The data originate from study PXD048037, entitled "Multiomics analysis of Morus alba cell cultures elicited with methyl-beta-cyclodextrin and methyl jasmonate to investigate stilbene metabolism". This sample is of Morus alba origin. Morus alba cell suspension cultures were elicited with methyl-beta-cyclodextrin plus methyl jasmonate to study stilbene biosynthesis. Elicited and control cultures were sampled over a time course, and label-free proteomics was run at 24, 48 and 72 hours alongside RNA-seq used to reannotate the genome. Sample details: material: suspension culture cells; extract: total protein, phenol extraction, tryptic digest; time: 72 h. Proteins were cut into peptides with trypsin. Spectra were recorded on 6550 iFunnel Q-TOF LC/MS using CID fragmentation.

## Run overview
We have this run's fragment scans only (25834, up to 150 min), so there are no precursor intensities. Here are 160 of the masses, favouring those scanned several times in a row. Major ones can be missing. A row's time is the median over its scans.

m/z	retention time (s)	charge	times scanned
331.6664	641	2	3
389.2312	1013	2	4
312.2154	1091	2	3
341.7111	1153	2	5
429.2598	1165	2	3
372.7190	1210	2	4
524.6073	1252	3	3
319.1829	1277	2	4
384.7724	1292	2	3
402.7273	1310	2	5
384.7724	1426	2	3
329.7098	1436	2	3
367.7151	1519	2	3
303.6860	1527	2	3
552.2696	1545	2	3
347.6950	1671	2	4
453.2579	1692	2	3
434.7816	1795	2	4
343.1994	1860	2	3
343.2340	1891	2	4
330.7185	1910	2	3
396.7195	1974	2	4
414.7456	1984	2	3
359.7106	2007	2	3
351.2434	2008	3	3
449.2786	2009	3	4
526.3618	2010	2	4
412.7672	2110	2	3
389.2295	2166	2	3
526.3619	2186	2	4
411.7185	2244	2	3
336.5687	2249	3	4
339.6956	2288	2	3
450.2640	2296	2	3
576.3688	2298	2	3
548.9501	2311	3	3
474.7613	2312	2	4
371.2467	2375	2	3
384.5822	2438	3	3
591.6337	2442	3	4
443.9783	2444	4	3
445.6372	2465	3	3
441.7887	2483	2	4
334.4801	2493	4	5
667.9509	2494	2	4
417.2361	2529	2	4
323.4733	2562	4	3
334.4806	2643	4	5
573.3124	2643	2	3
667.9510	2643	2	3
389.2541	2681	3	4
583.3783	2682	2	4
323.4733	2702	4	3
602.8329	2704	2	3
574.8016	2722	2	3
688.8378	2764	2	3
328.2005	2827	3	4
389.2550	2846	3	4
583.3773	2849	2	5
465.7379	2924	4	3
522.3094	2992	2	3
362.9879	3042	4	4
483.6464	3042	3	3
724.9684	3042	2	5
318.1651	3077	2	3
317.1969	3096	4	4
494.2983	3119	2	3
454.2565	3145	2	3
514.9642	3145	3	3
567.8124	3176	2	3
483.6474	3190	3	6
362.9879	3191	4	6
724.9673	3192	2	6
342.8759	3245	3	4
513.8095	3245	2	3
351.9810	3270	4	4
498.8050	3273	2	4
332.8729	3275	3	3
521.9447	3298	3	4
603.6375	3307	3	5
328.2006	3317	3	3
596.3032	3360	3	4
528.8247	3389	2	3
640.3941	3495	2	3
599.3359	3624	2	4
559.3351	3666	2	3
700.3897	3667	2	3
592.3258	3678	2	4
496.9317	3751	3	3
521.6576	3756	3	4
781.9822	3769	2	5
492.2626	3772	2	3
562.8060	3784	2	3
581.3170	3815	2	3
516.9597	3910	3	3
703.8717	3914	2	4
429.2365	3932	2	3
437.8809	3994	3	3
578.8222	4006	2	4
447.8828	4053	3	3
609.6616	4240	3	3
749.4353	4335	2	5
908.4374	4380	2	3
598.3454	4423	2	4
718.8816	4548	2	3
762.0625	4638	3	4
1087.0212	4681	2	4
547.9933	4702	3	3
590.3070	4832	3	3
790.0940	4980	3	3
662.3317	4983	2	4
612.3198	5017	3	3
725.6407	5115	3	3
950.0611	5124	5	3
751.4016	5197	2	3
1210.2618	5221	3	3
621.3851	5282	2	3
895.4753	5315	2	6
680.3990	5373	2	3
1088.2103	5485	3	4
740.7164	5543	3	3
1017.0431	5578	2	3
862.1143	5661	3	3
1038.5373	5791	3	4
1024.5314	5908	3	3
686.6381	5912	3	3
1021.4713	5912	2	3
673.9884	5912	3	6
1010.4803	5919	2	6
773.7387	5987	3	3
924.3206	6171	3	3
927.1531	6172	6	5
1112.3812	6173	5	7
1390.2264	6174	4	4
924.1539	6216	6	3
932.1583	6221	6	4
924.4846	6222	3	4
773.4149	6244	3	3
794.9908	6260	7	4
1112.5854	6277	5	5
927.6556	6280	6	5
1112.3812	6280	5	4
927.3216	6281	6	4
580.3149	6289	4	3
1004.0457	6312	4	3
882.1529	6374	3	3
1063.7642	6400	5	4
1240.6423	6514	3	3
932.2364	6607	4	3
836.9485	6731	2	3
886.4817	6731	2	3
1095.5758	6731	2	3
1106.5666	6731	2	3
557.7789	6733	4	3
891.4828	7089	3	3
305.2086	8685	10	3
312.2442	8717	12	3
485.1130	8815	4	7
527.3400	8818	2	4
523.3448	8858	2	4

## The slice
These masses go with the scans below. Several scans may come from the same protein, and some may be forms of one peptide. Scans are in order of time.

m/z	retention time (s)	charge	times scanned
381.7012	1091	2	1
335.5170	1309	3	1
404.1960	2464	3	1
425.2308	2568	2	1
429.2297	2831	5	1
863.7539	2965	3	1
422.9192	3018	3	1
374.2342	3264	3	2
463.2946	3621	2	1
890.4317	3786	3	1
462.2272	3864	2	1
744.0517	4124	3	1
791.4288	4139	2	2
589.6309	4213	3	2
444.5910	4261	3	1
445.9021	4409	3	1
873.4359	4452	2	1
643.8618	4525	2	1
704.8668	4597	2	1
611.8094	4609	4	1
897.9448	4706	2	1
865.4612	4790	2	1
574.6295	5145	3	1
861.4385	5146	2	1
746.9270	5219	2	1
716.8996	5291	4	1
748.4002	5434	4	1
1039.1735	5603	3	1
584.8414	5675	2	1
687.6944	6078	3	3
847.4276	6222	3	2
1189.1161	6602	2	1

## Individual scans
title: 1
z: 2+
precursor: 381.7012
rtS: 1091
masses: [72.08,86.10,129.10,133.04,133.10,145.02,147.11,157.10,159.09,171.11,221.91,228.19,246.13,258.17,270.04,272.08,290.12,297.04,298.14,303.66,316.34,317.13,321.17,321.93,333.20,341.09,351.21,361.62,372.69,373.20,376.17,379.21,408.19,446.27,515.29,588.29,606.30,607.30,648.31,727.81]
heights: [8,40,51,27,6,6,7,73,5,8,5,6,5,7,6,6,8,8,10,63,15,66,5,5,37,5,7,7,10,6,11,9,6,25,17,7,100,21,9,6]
Peak assignments: 446.27 y4, 606.30 y5 +C[Carbamidomethyl], 303.66 y5^2, 157.10 b2 +GV, 317.13 b3 +C[Carbamidomethyl], 588.29 b6 +LGT, 372.69 p-H2O^2, 72.08 imm(V), 86.10 imm(L/I), 133.04 imm(C(cam))
Best match: GVC[Carbamidomethyl]LGTR
Estimated confidence: 60%
From: Putative nitronate monooxygenase (L484_010808, W9SAP4, Morus notabilis), if the peptide is right

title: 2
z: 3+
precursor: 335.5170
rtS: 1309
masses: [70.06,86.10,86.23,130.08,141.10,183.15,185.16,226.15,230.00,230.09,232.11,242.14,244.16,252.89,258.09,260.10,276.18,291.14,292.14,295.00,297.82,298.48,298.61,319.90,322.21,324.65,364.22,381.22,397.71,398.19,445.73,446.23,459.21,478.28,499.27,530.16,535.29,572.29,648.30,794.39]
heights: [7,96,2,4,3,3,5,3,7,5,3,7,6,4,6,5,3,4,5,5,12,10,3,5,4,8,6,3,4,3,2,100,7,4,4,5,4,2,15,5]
Peak assignments: 244.16 y2 +PK, 381.22 y3 +H, 478.28 y4 +P, 535.29 y5 +G, 794.39 y7 +C[Carbamidomethyl]V, 397.71 y7^2, 446.23 y8^2 +P, 226.15 y2-H2O, 183.15 a2, 292.14 internal GPH, 70.06 imm(P), 86.10 imm(L/I)
Best match: IPC[Carbamidomethyl]VGPHPK
Estimated confidence: 99%
From: a variant or close relative of phosphoenolpyruvate carboxykinase (ATP) (L484_025529, W9RZL3, Morus notabilis)

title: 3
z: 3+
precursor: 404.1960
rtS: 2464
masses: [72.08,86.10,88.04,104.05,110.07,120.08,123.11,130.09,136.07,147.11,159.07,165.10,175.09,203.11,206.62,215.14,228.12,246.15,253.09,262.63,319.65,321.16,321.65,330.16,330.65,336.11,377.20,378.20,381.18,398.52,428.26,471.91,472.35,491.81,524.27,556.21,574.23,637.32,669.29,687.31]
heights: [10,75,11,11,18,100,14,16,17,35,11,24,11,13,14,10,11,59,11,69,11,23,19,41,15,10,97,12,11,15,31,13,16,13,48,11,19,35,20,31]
Peak assignments: 246.15 y2 +AR, 377.20 y3 +M, 524.27 y4 +F, 262.63 y4^2, 574.23 b5, 687.31 b6 +L, 556.21 b5-H2O, 669.29 b6-H2O, 398.52 p-NH3^3, 253.09 internal HD, 86.10 imm(L/I), 88.04 imm(D), 104.05 imm(M), 110.07 imm(H), 120.08 imm(F), 136.07 imm(Y)
Best match: AYHDSLFMAR
Estimated confidence: 90%
From: Ureidoglycolate hydrolase (L484_016363, W9QEA9, Morus notabilis)

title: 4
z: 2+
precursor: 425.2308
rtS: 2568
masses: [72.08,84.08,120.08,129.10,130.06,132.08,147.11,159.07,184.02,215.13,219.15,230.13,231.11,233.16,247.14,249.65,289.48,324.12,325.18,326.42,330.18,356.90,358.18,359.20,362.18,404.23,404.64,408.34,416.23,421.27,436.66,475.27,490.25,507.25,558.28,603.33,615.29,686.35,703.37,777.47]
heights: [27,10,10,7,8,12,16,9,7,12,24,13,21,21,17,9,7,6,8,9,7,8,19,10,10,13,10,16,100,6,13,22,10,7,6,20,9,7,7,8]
Peak assignments: 147.11 y1 +K, 404.23 y3 +WA, 475.27 y4 +A, 358.18 b3-NH3, 615.29 b5-NH3, 416.23 p-H2O^2, 72.08 imm(V)
Best match: QFVAWAK
Estimated confidence: 90%
From: Translationally-controlled tumor protein homolog (L484_023512, W9RVE9, Morus notabilis)

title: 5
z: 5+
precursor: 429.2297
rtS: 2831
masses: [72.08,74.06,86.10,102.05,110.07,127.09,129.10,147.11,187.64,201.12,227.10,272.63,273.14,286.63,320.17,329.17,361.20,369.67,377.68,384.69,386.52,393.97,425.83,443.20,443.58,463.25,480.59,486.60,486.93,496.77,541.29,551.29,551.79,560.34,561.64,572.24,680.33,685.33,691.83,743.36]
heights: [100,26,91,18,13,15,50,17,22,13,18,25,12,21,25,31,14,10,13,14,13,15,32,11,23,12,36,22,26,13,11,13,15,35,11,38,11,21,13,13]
Peak assignments: 147.11 y1 +K, 187.64 y3^2 +VK, 560.34 y5 +AD, 551.29 y10^2, 443.58 y12^3 +VK, 486.60 y13^3 +E, 443.20 b4, 572.24 b5 +E, 286.63 b5^2, 685.33 b6 +I, 691.83 b12^2, 129.10 y1-H2O, 425.83 p-NH3^5, 201.12 internal TV, 227.10 internal PE, 72.08 imm(V), 86.10 imm(L/I), 102.05 imm(E), 110.07 imm(H), 486.93 y13^3 13C, 551.79 y10^2 13C
Best match: GTHFEIEVKPEDTVADVKK
Estimated confidence: 99%
From: Ubiquitin receptor RAD23 (L484_008644, W9SB85, Morus notabilis)

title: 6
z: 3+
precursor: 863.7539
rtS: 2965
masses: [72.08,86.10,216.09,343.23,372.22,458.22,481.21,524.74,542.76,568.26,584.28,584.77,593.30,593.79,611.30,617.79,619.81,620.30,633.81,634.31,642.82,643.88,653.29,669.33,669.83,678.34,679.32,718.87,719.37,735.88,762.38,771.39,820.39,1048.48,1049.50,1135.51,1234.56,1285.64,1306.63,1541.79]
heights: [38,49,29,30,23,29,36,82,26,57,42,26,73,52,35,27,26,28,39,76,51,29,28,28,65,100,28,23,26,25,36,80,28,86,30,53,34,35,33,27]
Peak assignments: 1048.48 y11, 524.74 y11^2, 1135.51 y12 +S, 568.26 y12^2, 1234.56 y13 +V, 617.79 y13^2, 542.76 b11^2, 642.82 b13^2 +TV, 678.34 b14^2 +A, 1541.79 b16 +VS, 771.39 b16^2, 584.28 b12-H2O^2, 584.77 b12-NH3^2, 633.81 b13-H2O^2, 634.31 b13-NH3^2, 669.33 b14-H2O^2, 669.83 b14-NH3^2, 718.87 b15-H2O^2, 719.37 b15-NH3^2, 762.38 b16-H2O^2, 72.08 imm(V), 86.10 imm(L/I)
Best match: NTLAGHGGYVNTVAVSPDGSLC[Carbamidomethyl]ASGGK
Estimated confidence: 60%
From: RACK1-like protein (A0A192GQJ1, Morus notabilis), if the peptide is right

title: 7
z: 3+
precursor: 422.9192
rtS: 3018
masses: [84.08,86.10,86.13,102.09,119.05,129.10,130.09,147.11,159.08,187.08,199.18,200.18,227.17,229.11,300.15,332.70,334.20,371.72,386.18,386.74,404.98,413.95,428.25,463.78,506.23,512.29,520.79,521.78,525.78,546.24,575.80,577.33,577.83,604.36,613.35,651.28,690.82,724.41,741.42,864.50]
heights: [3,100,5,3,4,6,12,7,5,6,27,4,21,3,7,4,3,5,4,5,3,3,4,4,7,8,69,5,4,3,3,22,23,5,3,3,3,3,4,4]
Peak assignments: 147.11 y1 +K, 604.36 y6, 741.42 y7 +H, 520.79 y10^2 +DAI, 577.33 y11^2 +I, 227.17 b2 +II, 129.10 y1-H2O, 130.09 y1-NH3, 199.18 a2, 300.15 internal IDA, 84.08 imm(K-NH3), 86.10 imm(L/I), 577.83 y11^2 13C
Best match: IIDAIHSGSLLK
Estimated confidence: 90%
From: phosphoenolpyruvate carboxykinase (ATP) (L484_025529, W9RZL3, Morus notabilis)

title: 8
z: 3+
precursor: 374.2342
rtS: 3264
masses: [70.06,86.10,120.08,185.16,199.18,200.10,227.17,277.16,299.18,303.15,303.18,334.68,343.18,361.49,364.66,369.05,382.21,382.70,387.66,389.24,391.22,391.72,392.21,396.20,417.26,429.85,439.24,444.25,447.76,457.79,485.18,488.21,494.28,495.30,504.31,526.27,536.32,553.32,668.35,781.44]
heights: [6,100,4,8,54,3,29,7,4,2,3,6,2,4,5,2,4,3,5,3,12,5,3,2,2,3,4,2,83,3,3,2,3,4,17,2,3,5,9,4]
Peak assignments: 668.35 y6, 334.68 y6^2, 781.44 y7 +L, 391.22 y7^2, 447.76 y8^2 +L, 504.31 y9^2 +I, 227.17 b2 +LI, 382.70 y7-NH3^2, 439.24 y8-NH3^2, 199.18 a2, 86.10 imm(L/I)
Best match: LILLGRNHGK
Estimated confidence: 80%
From: dolichyl-phosphate beta-glucosyltransferase (L484_010749, W9S733, Morus notabilis), if the peptide is right

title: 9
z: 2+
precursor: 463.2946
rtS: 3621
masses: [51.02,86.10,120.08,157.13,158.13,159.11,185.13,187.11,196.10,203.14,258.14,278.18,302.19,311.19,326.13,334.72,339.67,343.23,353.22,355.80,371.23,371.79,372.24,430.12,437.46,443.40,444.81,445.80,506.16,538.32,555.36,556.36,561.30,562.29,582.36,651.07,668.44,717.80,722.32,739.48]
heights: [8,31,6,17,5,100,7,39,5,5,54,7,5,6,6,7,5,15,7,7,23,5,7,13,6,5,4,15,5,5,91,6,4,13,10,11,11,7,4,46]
Peak assignments: 555.36 y5, 278.18 y5^2, 668.44 y6 +L, 739.48 y7 +A, 187.11 b2 +SV, 258.14 b3 +A, 371.23 b4 +L, 353.22 b4-H2O, 159.11 a2, 343.23 a4, 86.10 imm(L/I)
Best match: SVALPGLIR
Estimated confidence: 90%
From: Outer envelope pore protein 16-3 (L484_028046, W9SWA5, Morus notabilis)

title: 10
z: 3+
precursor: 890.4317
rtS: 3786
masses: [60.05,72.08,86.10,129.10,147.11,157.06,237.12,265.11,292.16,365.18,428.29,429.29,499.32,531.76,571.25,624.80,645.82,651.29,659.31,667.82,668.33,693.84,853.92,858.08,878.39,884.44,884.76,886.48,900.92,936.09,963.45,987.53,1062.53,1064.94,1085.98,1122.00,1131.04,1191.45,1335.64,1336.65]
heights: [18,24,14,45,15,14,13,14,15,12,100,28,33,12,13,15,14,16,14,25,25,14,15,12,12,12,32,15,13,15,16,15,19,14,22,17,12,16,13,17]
Peak assignments: 428.29 y4, 499.32 y5 +A, 886.48 y8 +NC[Carbamidomethyl]L, 987.53 y9 +T, 624.80 y11^2 +C[Carbamidomethyl]T, 1335.64 y12 +S, 668.33 y12^2, 853.92 y16^2, 963.45 b8, 1062.53 b9 +V, 531.76 b9^2, 667.82 b12^2 +SNA, 1085.98 b19^2, 129.10 y1-H2O, 659.31 b12-NH3^2, 884.76 p-NH3^3, 292.16 internal YK, 571.25 internal PNMDI, 72.08 imm(V), 86.10 imm(L/I), 1336.65 y12 13C
Best match: TYKPNMDIVSNASC[Carbamidomethyl]TTNC[Carbamidomethyl]LAPLAK
Estimated confidence: 90%
From: Glyceraldehyde-3-phosphate dehydrogenase (L484_023933, W9R0D7, Morus notabilis)

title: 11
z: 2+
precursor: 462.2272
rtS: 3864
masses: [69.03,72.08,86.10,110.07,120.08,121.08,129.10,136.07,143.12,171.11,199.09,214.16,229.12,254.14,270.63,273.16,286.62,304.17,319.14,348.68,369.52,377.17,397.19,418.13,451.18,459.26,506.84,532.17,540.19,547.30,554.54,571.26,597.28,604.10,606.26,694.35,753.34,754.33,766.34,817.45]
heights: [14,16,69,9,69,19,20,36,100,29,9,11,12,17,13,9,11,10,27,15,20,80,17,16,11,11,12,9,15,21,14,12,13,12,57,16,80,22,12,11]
Peak assignments: none
Best match: unidentified

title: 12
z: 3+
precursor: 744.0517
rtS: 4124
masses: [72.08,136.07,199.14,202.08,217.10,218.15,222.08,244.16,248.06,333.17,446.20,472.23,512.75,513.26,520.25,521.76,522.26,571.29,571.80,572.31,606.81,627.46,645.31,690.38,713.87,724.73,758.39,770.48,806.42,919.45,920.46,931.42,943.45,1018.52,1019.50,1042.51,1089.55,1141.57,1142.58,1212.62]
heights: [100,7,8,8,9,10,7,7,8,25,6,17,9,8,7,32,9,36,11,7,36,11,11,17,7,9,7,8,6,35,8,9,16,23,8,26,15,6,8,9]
Peak assignments: 218.15 y2 +AK, 333.17 y3 +D, 690.38 y6 +PFI, 919.45 y8 +ND, 1018.52 y9 +V, 1089.55 y10 +A, 943.45 b9, 472.23 b9^2, 1042.51 b10 +V, 521.76 b10^2, 1141.57 b11 +V, 571.29 b11^2, 1212.62 b12 +A, 606.81 b12^2, 512.75 b10-H2O^2, 199.14 internal VV, 72.08 imm(V), 1142.58 b11 13C
Best match: VAASRDDIDVVAVNDPFIDAK
Estimated confidence: 90%
From: Glyceraldehyde-3-phosphate dehydrogenase (L484_023933, W9R0D7, Morus notabilis)

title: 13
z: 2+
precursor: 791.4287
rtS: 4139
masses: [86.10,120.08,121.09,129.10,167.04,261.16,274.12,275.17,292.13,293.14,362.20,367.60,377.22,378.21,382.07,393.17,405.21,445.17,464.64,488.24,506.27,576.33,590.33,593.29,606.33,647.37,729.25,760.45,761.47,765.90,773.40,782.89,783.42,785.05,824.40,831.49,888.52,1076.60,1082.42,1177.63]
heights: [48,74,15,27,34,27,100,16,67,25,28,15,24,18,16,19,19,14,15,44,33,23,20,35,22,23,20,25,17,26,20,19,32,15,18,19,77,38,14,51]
Peak assignments: 275.17 y3 +GAK, 362.20 y4 +S, 576.33 y6 +TL, 647.37 y7 +A, 760.45 y8 +L, 831.49 y9 +A, 888.52 y10 +G, 1076.60 y12 +ST, 1177.63 y13 +T, 292.13 b3 +GSF, 405.21 b4 +I, 506.27 b5 +T, 593.29 b6 +S, 129.10 y1-H2O, 274.12 b3-H2O, 488.24 b5-H2O, 377.22 a4, 261.16 internal FI, 86.10 imm(L/I), 120.08 imm(F)
Best match: GSFITSTGALATLSGAK
Estimated confidence: 99%
From: phosphoenolpyruvate carboxykinase (ATP) (L484_025529, W9RZL3, Morus notabilis)

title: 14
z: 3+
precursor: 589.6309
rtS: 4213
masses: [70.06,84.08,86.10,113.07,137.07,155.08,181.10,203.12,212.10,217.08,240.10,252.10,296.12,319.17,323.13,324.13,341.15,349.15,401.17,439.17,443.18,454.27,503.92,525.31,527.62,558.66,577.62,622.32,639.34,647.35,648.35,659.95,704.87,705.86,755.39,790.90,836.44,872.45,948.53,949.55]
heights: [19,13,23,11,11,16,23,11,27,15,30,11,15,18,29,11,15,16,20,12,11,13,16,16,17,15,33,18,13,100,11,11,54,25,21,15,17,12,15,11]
Peak assignments: 454.27 y4, 525.31 y5 +A, 948.53 y8 +IYF, 647.35 y11^2 +PTF, 704.87 y12^2 +D, 755.39 y13^2 +T, 503.92 y13^3, 790.90 y14^2 +A, 240.10 b3-H2O, 341.15 b4-H2O, 622.32 internal PTFIY, 70.06 imm(P), 84.08 imm(K-NH3), 86.10 imm(L/I)
Best match: EGATDPTFIYFAHGLK
Estimated confidence: 90%
From: Translationally-controlled tumor protein homolog (L484_023512, W9RVE9, Morus notabilis)

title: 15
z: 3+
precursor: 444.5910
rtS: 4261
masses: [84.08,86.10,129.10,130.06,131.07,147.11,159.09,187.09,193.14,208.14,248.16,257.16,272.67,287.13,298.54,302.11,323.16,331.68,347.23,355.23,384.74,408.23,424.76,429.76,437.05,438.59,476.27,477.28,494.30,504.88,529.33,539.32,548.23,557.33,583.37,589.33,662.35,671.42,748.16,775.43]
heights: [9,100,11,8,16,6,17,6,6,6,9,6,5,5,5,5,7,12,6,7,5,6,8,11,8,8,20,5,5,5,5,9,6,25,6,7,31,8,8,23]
Peak assignments: 147.11 y1 +K, 248.16 y2 +T, 476.27 y4 +DL, 662.35 y5 +W, 331.68 y5^2, 775.43 y6 +L, 557.33 b5, 129.10 y1-H2O, 323.16 y5-NH3^2, 539.32 b5-H2O, 438.59 p-H2O^3, 84.08 imm(K-NH3), 86.10 imm(L/I), 159.09 imm(W)
Best match: DKSIILWDLTK
Estimated confidence: 99%
From: RACK1-like protein (A0A192GQJ1, Morus notabilis)

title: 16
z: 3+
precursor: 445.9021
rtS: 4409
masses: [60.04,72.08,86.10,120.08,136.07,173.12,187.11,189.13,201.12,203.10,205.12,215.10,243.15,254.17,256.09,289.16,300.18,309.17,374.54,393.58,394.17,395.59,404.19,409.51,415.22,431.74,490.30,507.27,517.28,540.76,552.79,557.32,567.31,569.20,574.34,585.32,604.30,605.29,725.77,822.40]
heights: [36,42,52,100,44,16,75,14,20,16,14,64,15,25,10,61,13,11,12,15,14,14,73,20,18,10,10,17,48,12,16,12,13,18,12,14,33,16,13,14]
Peak assignments: 289.16 y2 +NR, 404.19 y3 +D, 517.28 y4 +I, 604.30 y5 +S, 822.40 y7 +AF, 374.54 y10^3 +LSV, 215.10 b2 +DV, 415.22 b4 +LS, 585.32 b6 +VA, 552.79 y10-NH3^2, 567.31 b6-H2O, 187.11 a2, 300.18 a3, 557.32 a6, 201.12 internal LS, 60.04 imm(S), 72.08 imm(V), 86.10 imm(L/I), 120.08 imm(F)
Best match: DVLSVAFSIDNR
Estimated confidence: 99%
From: RACK1-like protein (A0A192GQJ1, Morus notabilis)

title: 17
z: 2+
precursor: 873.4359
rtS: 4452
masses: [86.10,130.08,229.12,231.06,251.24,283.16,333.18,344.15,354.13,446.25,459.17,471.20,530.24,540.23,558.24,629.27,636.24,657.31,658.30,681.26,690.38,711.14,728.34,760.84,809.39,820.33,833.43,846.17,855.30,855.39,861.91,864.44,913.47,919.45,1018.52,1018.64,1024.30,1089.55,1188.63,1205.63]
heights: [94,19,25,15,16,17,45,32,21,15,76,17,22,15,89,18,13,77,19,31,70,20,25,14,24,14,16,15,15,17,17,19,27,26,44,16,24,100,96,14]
Relative to scan 12, this peptide measures about 484.28 Da lighter. The peaks in common include that scan's y3, y6, y8, y9 and y10. Moved by the same mass: that scan's b9 to 459.17 (b4 here), b10 to 558.24 (b5 here), b11 to 657.31 (b6 here), b12 to 728.34 (b7 here).
Peak assignments: 333.18 y3 +DAK, 690.38 y6 +PFI, 919.45 y8 +ND, 1018.52 y9 +V, 1089.55 y10 +A, 1188.63 y11 +V, 231.06 b2 +DD, 344.15 b3 +I, 459.17 b4 +D, 558.24 b5 +V, 657.31 b6 +V, 728.34 b7 +A, 540.23 b5-H2O, 809.39 b8-H2O, 229.12 internal DI, 86.10 imm(L/I)
Best match: DDIDVVAVNDPFIDAK
Estimated confidence: 99%
From: Glyceraldehyde-3-phosphate dehydrogenase (L484_023933, W9R0D7, Morus notabilis)

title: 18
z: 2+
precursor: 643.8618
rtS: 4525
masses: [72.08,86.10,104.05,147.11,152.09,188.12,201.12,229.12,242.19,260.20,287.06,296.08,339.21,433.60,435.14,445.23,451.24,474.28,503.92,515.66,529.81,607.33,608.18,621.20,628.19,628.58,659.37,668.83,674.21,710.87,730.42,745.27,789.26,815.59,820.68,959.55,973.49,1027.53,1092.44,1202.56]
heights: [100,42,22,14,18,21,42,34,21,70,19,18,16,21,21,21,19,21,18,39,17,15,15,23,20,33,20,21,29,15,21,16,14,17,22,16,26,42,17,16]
Peak assignments: 147.11 y1 +K, 260.20 y2 +L, 474.28 y4 +VD, 959.55 y8, 529.81 y9^2 +V, 229.12 b2 +[Formyl]-SI, 1027.53 b9, 201.12 a2, 72.08 imm(V), 86.10 imm(L/I)
Best match: [Formyl]-SIVEDLKVDLK
Estimated confidence: 45%
Competing matches: S[Formyl]IVEDLKVDLK, 35%
The doubt is over which residue is modified.
From: RACK1-like protein (A0A192GQJ1, Morus notabilis)

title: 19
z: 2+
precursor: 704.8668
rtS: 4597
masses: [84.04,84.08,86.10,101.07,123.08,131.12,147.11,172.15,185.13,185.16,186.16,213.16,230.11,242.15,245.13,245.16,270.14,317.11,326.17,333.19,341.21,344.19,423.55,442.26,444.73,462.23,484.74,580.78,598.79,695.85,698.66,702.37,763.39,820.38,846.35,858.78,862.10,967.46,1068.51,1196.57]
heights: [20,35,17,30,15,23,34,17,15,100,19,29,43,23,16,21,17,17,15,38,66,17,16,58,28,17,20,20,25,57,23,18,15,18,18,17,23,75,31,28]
Peak assignments: 147.11 y1 +K, 333.19 y2 +W, 462.23 y3 +E, 967.46 y7, 1068.51 y8 +T, 1196.57 y9 +Q, 598.79 y9^2, 213.16 b2 +VL, 341.21 b3 +Q, 442.26 b4 +T, 185.16 a2, 695.85 p-H2O^2, 230.11 internal QT, 86.10 imm(L/I), 101.07 imm(Q)
Best match: VLQTPFFNEWK
Estimated confidence: 99%
From: Putative nitronate monooxygenase (L484_010808, W9SAP4, Morus notabilis)

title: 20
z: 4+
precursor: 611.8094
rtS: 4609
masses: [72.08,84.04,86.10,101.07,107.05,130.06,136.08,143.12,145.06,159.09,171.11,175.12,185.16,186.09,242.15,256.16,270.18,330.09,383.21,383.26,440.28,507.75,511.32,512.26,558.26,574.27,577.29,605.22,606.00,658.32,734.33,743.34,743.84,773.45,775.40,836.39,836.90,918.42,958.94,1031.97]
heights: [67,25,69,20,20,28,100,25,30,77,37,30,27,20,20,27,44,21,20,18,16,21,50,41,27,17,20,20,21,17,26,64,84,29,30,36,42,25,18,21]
Peak assignments: 175.12 y1 +R, 383.21 y3 +AH, 512.26 y4 +E, 577.29 y10^2, 743.34 y13^2 +GDC[Carbamidomethyl], 836.39 y14^2 +W, 171.11 b2 +VA, 270.18 b3 +V, 383.26 b4 +L, 511.32 b5 +Q, 773.45 b7 +VY, 734.33 y13-H2O^2, 958.94 y16-NH3^2, 143.12 a2, 242.15 internal LQ, 72.08 imm(V), 84.04 imm(E-H2O), 86.10 imm(L/I), 101.07 imm(Q), 136.08 imm(Y), 159.09 imm(W), 743.84 y13^2 13C
Best match: VAVLQVYWGDC[Carbamidomethyl]SQDLVVEAHR
Estimated confidence: 99%
From: Putative nitronate monooxygenase (L484_010808, W9SAP4, Morus notabilis)

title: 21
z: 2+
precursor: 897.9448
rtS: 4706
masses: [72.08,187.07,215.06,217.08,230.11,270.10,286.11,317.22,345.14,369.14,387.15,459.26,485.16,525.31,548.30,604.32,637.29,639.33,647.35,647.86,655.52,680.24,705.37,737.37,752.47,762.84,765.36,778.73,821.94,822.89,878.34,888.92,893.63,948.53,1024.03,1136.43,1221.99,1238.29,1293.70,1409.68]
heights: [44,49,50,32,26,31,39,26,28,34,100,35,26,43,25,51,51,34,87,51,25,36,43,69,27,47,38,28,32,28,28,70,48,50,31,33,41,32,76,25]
Against scan 14, this peptide measures about 28.00 Da heavier. Shared peaks include scan 14's y5, y8 and y11^2.
Peak assignments: 317.22 y3 +GLK, 525.31 y5 +AH, 948.53 y8 +IYF, 548.30 y9^2 +F, 1293.70 y11 +PT, 647.35 y11^2, 215.06 b2 +[Formyl]-EG, 286.11 b3 +A, 387.15 b4 +T, 369.14 b4-H2O, 187.07 a2, 888.92 p-H2O^2, 459.26 internal PTFI
Best match: [Formyl]-EGATDPTFIYFAHGLK
Estimated confidence: 85%
From: Translationally-controlled tumor protein homolog (L484_023512, W9RVE9, Morus notabilis)

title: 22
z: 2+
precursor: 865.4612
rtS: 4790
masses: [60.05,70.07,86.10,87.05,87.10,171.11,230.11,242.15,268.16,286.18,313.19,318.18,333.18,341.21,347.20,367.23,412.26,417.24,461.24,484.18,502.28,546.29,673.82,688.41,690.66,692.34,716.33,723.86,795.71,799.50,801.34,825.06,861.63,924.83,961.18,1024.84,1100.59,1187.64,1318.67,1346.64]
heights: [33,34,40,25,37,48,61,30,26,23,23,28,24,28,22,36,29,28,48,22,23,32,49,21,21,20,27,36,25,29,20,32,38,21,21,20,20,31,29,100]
Peak assignments: 347.20 y3 +TAR, 461.24 y4 +N, 1100.59 y10, 1187.64 y11 +S, 1318.67 y12 +M, 171.11 b2 +AV, 242.15 b3 +A, 412.26 b5 +GI, 341.21 internal NIL, 86.10 imm(L/I), 87.05 imm(N)
Best match: AVAGIMSDANILINTAR
Estimated confidence: 75%
From: Proteasome subunit alpha type (L484_017207, W9R3I6, Morus notabilis), if the peptide is right

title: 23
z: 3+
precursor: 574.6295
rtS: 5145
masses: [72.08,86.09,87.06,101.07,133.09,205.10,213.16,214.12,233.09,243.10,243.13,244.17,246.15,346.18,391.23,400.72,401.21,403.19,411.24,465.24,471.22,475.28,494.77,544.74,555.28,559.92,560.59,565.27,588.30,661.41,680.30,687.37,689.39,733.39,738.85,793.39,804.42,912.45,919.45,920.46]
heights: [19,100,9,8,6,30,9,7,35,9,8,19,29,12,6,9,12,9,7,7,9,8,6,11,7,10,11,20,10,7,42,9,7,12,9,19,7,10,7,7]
Peak assignments: 246.15 y2 +AR, 565.27 y5 +GFD, 680.30 y6 +D, 793.39 y7 +L, 233.09 b2 +TM, 346.18 b3 +L, 588.30 b5 +EI, 687.37 b6 +V, 912.45 b8-NH3, 205.10 a2, 213.16 internal IV, 214.12 internal VN, 243.10 internal NQ, 243.13 internal LE, 471.22 internal NQLD, 72.08 imm(V), 86.09 imm(L/I)
Best match: TMLEIVNQLDGFDAR
Estimated confidence: 90%
From: 26S protease regulatory subunit 7 (L484_017980, W9R261, Morus notabilis)

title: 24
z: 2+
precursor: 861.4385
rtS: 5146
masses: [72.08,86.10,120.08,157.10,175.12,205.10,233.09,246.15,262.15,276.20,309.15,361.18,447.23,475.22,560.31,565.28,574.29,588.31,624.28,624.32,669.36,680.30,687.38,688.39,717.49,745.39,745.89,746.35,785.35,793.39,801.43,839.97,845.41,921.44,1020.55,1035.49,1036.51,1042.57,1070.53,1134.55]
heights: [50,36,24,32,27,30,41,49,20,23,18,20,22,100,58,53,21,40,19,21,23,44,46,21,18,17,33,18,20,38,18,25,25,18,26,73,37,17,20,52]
The same neutral mass as scan 23, in a different charge state and at about the same time. Recurring here: scan 23's b2, b5, b6, y2, y5, y6 and y7.
Peak assignments: 175.12 y1 +R, 246.15 y2 +A, 361.18 y3 +D, 565.28 y5 +GF, 680.30 y6 +D, 793.39 y7 +L, 921.44 y8 +Q, 1035.49 y9 +N, 1134.55 y10 +V, 624.32 y11^2 +I, 745.39 y13^2 +LE, 233.09 b2 +TM, 475.22 b4 +LE, 588.31 b5 +I, 687.38 b6 +V, 801.43 b7 +N, 1042.57 b9 +QL, 669.36 b6-H2O, 205.10 a2, 447.23 a4, 560.31 a5, 72.08 imm(V), 86.10 imm(L/I), 120.08 imm(F)
Best match: TMLEIVNQLDGFDAR
Estimated confidence: 90%
From: 26S protease regulatory subunit 7 (L484_017980, W9R261, Morus notabilis)

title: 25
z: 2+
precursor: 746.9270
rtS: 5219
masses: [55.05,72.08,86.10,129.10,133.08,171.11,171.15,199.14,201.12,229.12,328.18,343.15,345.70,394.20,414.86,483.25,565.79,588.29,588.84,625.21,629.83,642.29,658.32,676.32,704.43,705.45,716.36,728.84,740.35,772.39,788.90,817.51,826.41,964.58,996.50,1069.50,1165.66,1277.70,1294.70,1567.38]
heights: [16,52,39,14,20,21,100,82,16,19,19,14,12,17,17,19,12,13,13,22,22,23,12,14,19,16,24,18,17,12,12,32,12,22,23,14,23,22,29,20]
Peak assignments: 704.43 y6, 817.51 y7 +I, 964.58 y8 +F, 1165.66 y10 +NS, 1294.70 y11 +E, 199.14 b2 +VV, 328.18 b3 +E, 676.32 b6 +NSF, 658.32 b6-H2O, 772.39 b7-NH3, 171.15 a2, 201.12 internal VE-CO, 229.12 internal VE, 72.08 imm(V), 86.10 imm(L/I)
Best match: VVENSFIVIMITK
Estimated confidence: 90%
From: Ubiquitin receptor RAD23 (L484_008644, W9SB85, Morus notabilis)

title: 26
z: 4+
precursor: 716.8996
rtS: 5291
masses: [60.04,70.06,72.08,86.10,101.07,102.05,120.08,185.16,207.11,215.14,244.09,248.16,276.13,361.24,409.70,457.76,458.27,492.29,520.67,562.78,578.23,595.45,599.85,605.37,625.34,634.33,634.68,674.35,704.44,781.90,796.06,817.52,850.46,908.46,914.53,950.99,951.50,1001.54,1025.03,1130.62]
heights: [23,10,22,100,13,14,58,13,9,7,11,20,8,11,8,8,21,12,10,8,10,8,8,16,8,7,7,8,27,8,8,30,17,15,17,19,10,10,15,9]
Peak assignments: 248.16 y2 +TK, 361.24 y3 +I, 492.29 y4 +M, 605.37 y5 +I, 704.44 y6 +V, 817.52 y7 +I, 1001.54 b9, 1130.62 b10 +E, 850.46 b15^2, 950.99 b17^2 +NS, 634.33 b17^3, 185.16 a2, 60.04 imm(S), 72.08 imm(V), 86.10 imm(L/I), 120.08 imm(F)
Best match: VLKDTTTLEENKVVENSFIVIMITK
Estimated confidence: 90%
From: Ubiquitin receptor RAD23 (L484_008644, W9SB85, Morus notabilis)

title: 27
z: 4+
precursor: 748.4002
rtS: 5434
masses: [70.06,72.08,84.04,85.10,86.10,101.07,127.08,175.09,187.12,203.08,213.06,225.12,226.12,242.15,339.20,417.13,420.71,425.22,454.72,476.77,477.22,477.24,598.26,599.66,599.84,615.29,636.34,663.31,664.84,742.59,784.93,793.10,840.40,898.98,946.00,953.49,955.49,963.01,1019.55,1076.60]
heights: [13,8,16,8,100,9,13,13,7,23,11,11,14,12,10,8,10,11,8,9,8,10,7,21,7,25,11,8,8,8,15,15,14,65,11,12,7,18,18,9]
Peak assignments: 599.84 y10^2, 784.93 y13^2 +LQE, 898.98 y15^2 +PM, 599.66 y15^3, 963.01 y16^2 +Q, 1019.55 y17^2 +L, 203.08 b2 +AM, 615.29 b6, 840.40 b8 +PQ, 953.49 b9 +I, 598.26 b6-NH3, 175.09 a2, 226.12 internal PQ, 242.15 internal QI, 339.20 internal PQI, 70.06 imm(P), 72.08 imm(V), 86.10 imm(L/I), 101.07 imm(Q)
Best match: AMVQANPQILQPMLQELGK[Methyl]QNPQLMR
Estimated confidence: 25%
Competing matches: AMVQANPQILQPMLQE[Methyl]LGKQNPQLMR, 10%
The doubt is over which residue is modified.
From: Ubiquitin receptor RAD23 (L484_008644, W9SB85, Morus notabilis), if the peptide is right

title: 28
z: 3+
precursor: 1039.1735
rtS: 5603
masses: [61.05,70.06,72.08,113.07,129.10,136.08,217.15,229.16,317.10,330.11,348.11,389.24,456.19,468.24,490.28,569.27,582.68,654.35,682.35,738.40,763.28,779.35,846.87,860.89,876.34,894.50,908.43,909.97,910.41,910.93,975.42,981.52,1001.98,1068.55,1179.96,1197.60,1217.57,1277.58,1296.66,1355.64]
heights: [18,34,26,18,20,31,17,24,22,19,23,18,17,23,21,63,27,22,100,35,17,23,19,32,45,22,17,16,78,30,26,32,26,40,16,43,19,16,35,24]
Peak assignments: 389.24 y3 +IEK, 490.28 y4 +T, 738.40 y6 +FT, 894.50 y8 +GV, 981.52 y9 +S, 1068.55 y10 +S, 1197.60 y11 +E, 1296.66 y12 +V, 1217.57 y22^2, 569.27 b5, 682.35 b6 +I, 779.35 b14^2, 860.89 b15^2 +Y, 910.41 b16^2 +V, 1355.64 b25-NH3^2, 654.35 a6, 456.19 internal PWGD, 70.06 imm(P), 72.08 imm(V), 136.08 imm(Y)
Best match: RDPAEIPWGDYGAEYVVESSGVFTTIEK
Estimated confidence: 90%
From: Glyceraldehyde-3-phosphate dehydrogenase (L484_023933, W9R0D7, Morus notabilis)

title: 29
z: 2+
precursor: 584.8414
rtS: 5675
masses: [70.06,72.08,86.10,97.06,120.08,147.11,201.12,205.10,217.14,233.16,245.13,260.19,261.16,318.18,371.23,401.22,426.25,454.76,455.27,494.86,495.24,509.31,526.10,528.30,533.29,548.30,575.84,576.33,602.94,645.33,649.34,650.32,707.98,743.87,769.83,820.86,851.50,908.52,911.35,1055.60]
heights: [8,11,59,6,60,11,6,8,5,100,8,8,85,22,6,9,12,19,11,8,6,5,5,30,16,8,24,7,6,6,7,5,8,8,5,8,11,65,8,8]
Peak assignments: 147.11 y1 +K, 260.19 y2 +L, 851.50 y7, 426.25 y7^2, 908.52 y8 +G, 454.76 y8^2, 1055.60 y9 +F, 528.30 y9^2, 261.16 b2 +LF, 318.18 b3 +G, 233.16 a2, 575.84 p-H2O^2, 576.33 p-NH3^2, 201.12 internal VT, 205.10 internal FG, 401.22 internal GPFV, 70.06 imm(P), 72.08 imm(V), 86.10 imm(L/I), 120.08 imm(F)
Best match: LFGPFVTFLK
Estimated confidence: 90%
From: Glutathione S-transferase (L484_025426, W9RCX8, Morus notabilis)

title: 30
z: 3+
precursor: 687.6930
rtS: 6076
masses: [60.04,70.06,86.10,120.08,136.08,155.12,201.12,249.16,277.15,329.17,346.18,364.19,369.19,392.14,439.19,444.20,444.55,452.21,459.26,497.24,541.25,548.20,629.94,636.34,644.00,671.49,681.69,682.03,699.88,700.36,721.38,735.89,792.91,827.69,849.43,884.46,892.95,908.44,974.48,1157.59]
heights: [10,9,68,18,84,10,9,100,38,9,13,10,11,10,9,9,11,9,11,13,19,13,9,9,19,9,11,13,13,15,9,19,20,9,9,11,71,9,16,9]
Peak assignments: 1157.59 y10, 792.91 y15^2, 849.43 y16^2 +L, 892.95 y17^2 +S, 974.48 y18^2 +Y, 277.15 b2 +LY, 364.19 b3 +S, 721.38 b14^2, 369.19 y3-NH3, 884.46 y17-NH3^2, 346.18 b3-H2O, 459.26 b4-H2O, 249.16 a2, 681.69 p-H2O^3, 60.04 imm(S), 70.06 imm(P), 86.10 imm(L/I), 120.08 imm(F), 136.08 imm(Y)
Best match: LYSLDAGAIIHALCFSPNR
Estimated confidence: 85%
From: RACK1-like protein (A0A192GQJ1, Morus notabilis)

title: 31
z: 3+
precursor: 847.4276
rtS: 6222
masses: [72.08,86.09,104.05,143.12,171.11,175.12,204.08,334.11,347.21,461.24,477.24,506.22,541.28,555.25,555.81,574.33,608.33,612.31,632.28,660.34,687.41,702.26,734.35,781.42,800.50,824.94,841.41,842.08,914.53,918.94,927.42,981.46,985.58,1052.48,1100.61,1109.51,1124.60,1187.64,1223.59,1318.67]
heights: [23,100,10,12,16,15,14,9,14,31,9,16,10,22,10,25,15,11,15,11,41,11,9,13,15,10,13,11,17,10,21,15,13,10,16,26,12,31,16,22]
Peak assignments: 347.21 y3 +TAR, 461.24 y4 +N, 574.33 y5 +I, 687.41 y6 +L, 800.50 y7 +I, 914.53 y8 +N, 985.58 y9 +A, 1100.61 y10 +D, 1187.64 y11 +S, 1318.67 y12 +M, 981.46 b9, 1052.48 b10 +A, 1109.51 b11 +G, 555.25 b11^2, 927.42 b18^2, 841.41 p-H2O^3, 334.11 internal MSD, 72.08 imm(V), 86.09 imm(L/I), 104.05 imm(M)
Best match: IDDHVAC[Carbamidomethyl]AVAGIMSDANILINTAR
Estimated confidence: 99%
From: Proteasome subunit alpha type (L484_017207, W9R3I6, Morus notabilis)

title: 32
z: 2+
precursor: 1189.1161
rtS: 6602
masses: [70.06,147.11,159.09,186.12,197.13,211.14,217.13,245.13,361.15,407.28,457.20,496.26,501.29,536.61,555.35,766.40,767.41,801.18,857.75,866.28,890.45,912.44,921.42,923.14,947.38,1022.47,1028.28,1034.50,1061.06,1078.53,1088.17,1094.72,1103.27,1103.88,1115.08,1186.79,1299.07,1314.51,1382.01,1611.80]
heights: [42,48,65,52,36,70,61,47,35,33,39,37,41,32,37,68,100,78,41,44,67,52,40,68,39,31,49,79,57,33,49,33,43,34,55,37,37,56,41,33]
Peak assignments: 147.11 y1 +K, 496.26 y3 +WY, 1611.80 y14, 912.44 y16^2 +PD, 1034.50 y18^2 +PF, 211.14 b2 +IP, 766.40 b7, 70.06 imm(P), 159.09 imm(W)
Best match: IPVPFPDPAGDYTILIGDWYK
Estimated confidence: 90%
From: L-ascorbate oxidase-like protein (L484_014340, W9RW65, Morus notabilis)

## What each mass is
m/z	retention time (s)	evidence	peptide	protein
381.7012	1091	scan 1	GVC[Carbamidomethyl]LGTR (uncertain)	Putative nitronate monooxygenase (W9SAP4), if the peptide is right
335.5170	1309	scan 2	IPC[Carbamidomethyl]VGPHPK	a variant or close relative of phosphoenolpyruvate carboxykinase (ATP) (W9RZL3)
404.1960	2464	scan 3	AYHDSLFMAR	Ureidoglycolate hydrolase (W9QEA9)
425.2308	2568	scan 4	QFVAWAK	Translationally-controlled tumor protein homolog (W9RVE9)
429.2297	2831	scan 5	GTHFEIEVKPEDTVADVKK	Ubiquitin receptor RAD23 (W9SB85)
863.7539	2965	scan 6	NTLAGHGGYVNTVAVSPDGSLC[Carbamidomethyl]ASGGK (uncertain)	RACK1-like protein (A0A192GQJ1), if the peptide is right
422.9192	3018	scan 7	IIDAIHSGSLLK	phosphoenolpyruvate carboxykinase (ATP) (W9RZL3)
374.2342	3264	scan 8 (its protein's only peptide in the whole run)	LILLGRNHGK (uncertain)	dolichyl-phosphate beta-glucosyltransferase (W9S733), if the peptide is right (rests on one peptide)
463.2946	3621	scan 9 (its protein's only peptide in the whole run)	SVALPGLIR	Outer envelope pore protein 16-3 (W9SWA5) (rests on one peptide)
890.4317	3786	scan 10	TYKPNMDIVSNASC[Carbamidomethyl]TTNC[Carbamidomethyl]LAPLAK	Glyceraldehyde-3-phosphate dehydrogenase (W9R0D7)
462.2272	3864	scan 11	unknown	-
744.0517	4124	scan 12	VAASRDDIDVVAVNDPFIDAK	Glyceraldehyde-3-phosphate dehydrogenase (W9R0D7)
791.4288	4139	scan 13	GSFITSTGALATLSGAK	phosphoenolpyruvate carboxykinase (ATP) (W9RZL3)
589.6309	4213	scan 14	EGATDPTFIYFAHGLK	Translationally-controlled tumor protein homolog (W9RVE9)
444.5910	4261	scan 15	DKSIILWDLTK	RACK1-like protein (A0A192GQJ1)
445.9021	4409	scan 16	DVLSVAFSIDNR	RACK1-like protein (A0A192GQJ1)
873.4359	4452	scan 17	DDIDVVAVNDPFIDAK	Glyceraldehyde-3-phosphate dehydrogenase (W9R0D7)
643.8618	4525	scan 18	[Formyl]-SIVEDLKVDLK (site uncertain)	RACK1-like protein (A0A192GQJ1)
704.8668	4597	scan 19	VLQTPFFNEWK	Putative nitronate monooxygenase (W9SAP4)
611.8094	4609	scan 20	VAVLQVYWGDC[Carbamidomethyl]SQDLVVEAHR	Putative nitronate monooxygenase (W9SAP4)
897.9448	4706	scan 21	[Formyl]-EGATDPTFIYFAHGLK	Translationally-controlled tumor protein homolog (W9RVE9)
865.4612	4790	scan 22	AVAGIMSDANILINTAR (uncertain)	Proteasome subunit alpha type (W9R3I6), if the peptide is right
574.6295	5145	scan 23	TMLEIVNQLDGFDAR	26S protease regulatory subunit 7 (W9R261)
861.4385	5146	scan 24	TMLEIVNQLDGFDAR	26S protease regulatory subunit 7 (W9R261)
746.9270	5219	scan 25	VVENSFIVIMITK	Ubiquitin receptor RAD23 (W9SB85)
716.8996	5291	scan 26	VLKDTTTLEENKVVENSFIVIMITK	Ubiquitin receptor RAD23 (W9SB85)
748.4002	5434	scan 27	AMVQANPQILQPMLQELGK[Methyl]QNPQLMR (only a guess)	Ubiquitin receptor RAD23 (W9SB85), if the peptide is right
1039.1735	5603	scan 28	RDPAEIPWGDYGAEYVVESSGVFTTIEK	Glyceraldehyde-3-phosphate dehydrogenase (W9R0D7)
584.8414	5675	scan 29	LFGPFVTFLK	Glutathione S-transferase (W9RCX8)
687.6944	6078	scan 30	LYSLDAGAIIHALCFSPNR	RACK1-like protein (A0A192GQJ1)
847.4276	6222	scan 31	IDDHVAC[Carbamidomethyl]AVAGIMSDANILINTAR	Proteasome subunit alpha type (W9R3I6)
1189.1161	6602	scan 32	IPVPFPDPAGDYTILIGDWYK	L-ascorbate oxidase-like protein (W9RW65)

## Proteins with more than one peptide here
- Scans 2, 7 and 13: 3 peptides of phosphoenolpyruvate carboxykinase (ATP) (L484_025529, W9RZL3, Morus notabilis) or of its close relatives.
- Scans 4, 14 and 21: 2 peptides of Translationally-controlled tumor protein homolog (L484_023512, W9RVE9, Morus notabilis). These scans cover residues 86-92 and 149-164 of its 168 residues.
- Scans 5, 25 and 26: 3 peptides of Ubiquitin receptor RAD23 (L484_008644, W9SB85, Morus notabilis). These scans cover residues 10-28 and 52-76 of its 421 residues. Scan 27 may belong here too.
- Scans 10, 12, 17 and 28: 4 peptides of Glyceraldehyde-3-phosphate dehydrogenase (L484_023933, W9R0D7, Morus notabilis). These scans cover residues 121-141, 181-208 and 240-263 of its 440 residues.
- Scans 15, 16, 18 and 30: 4 peptides of RACK1-like protein (A0A192GQJ1, Morus notabilis). These scans cover residues 38-48, 108-119, 231-249 and 269-279 of its 330 residues. Scan 6 may belong here too.
- Scans 19 and 20: 2 peptides of Putative nitronate monooxygenase (L484_010808, W9SAP4, Morus notabilis). These scans cover residues 88-108 and 238-248 of its 332 residues. Scan 1 may belong here too.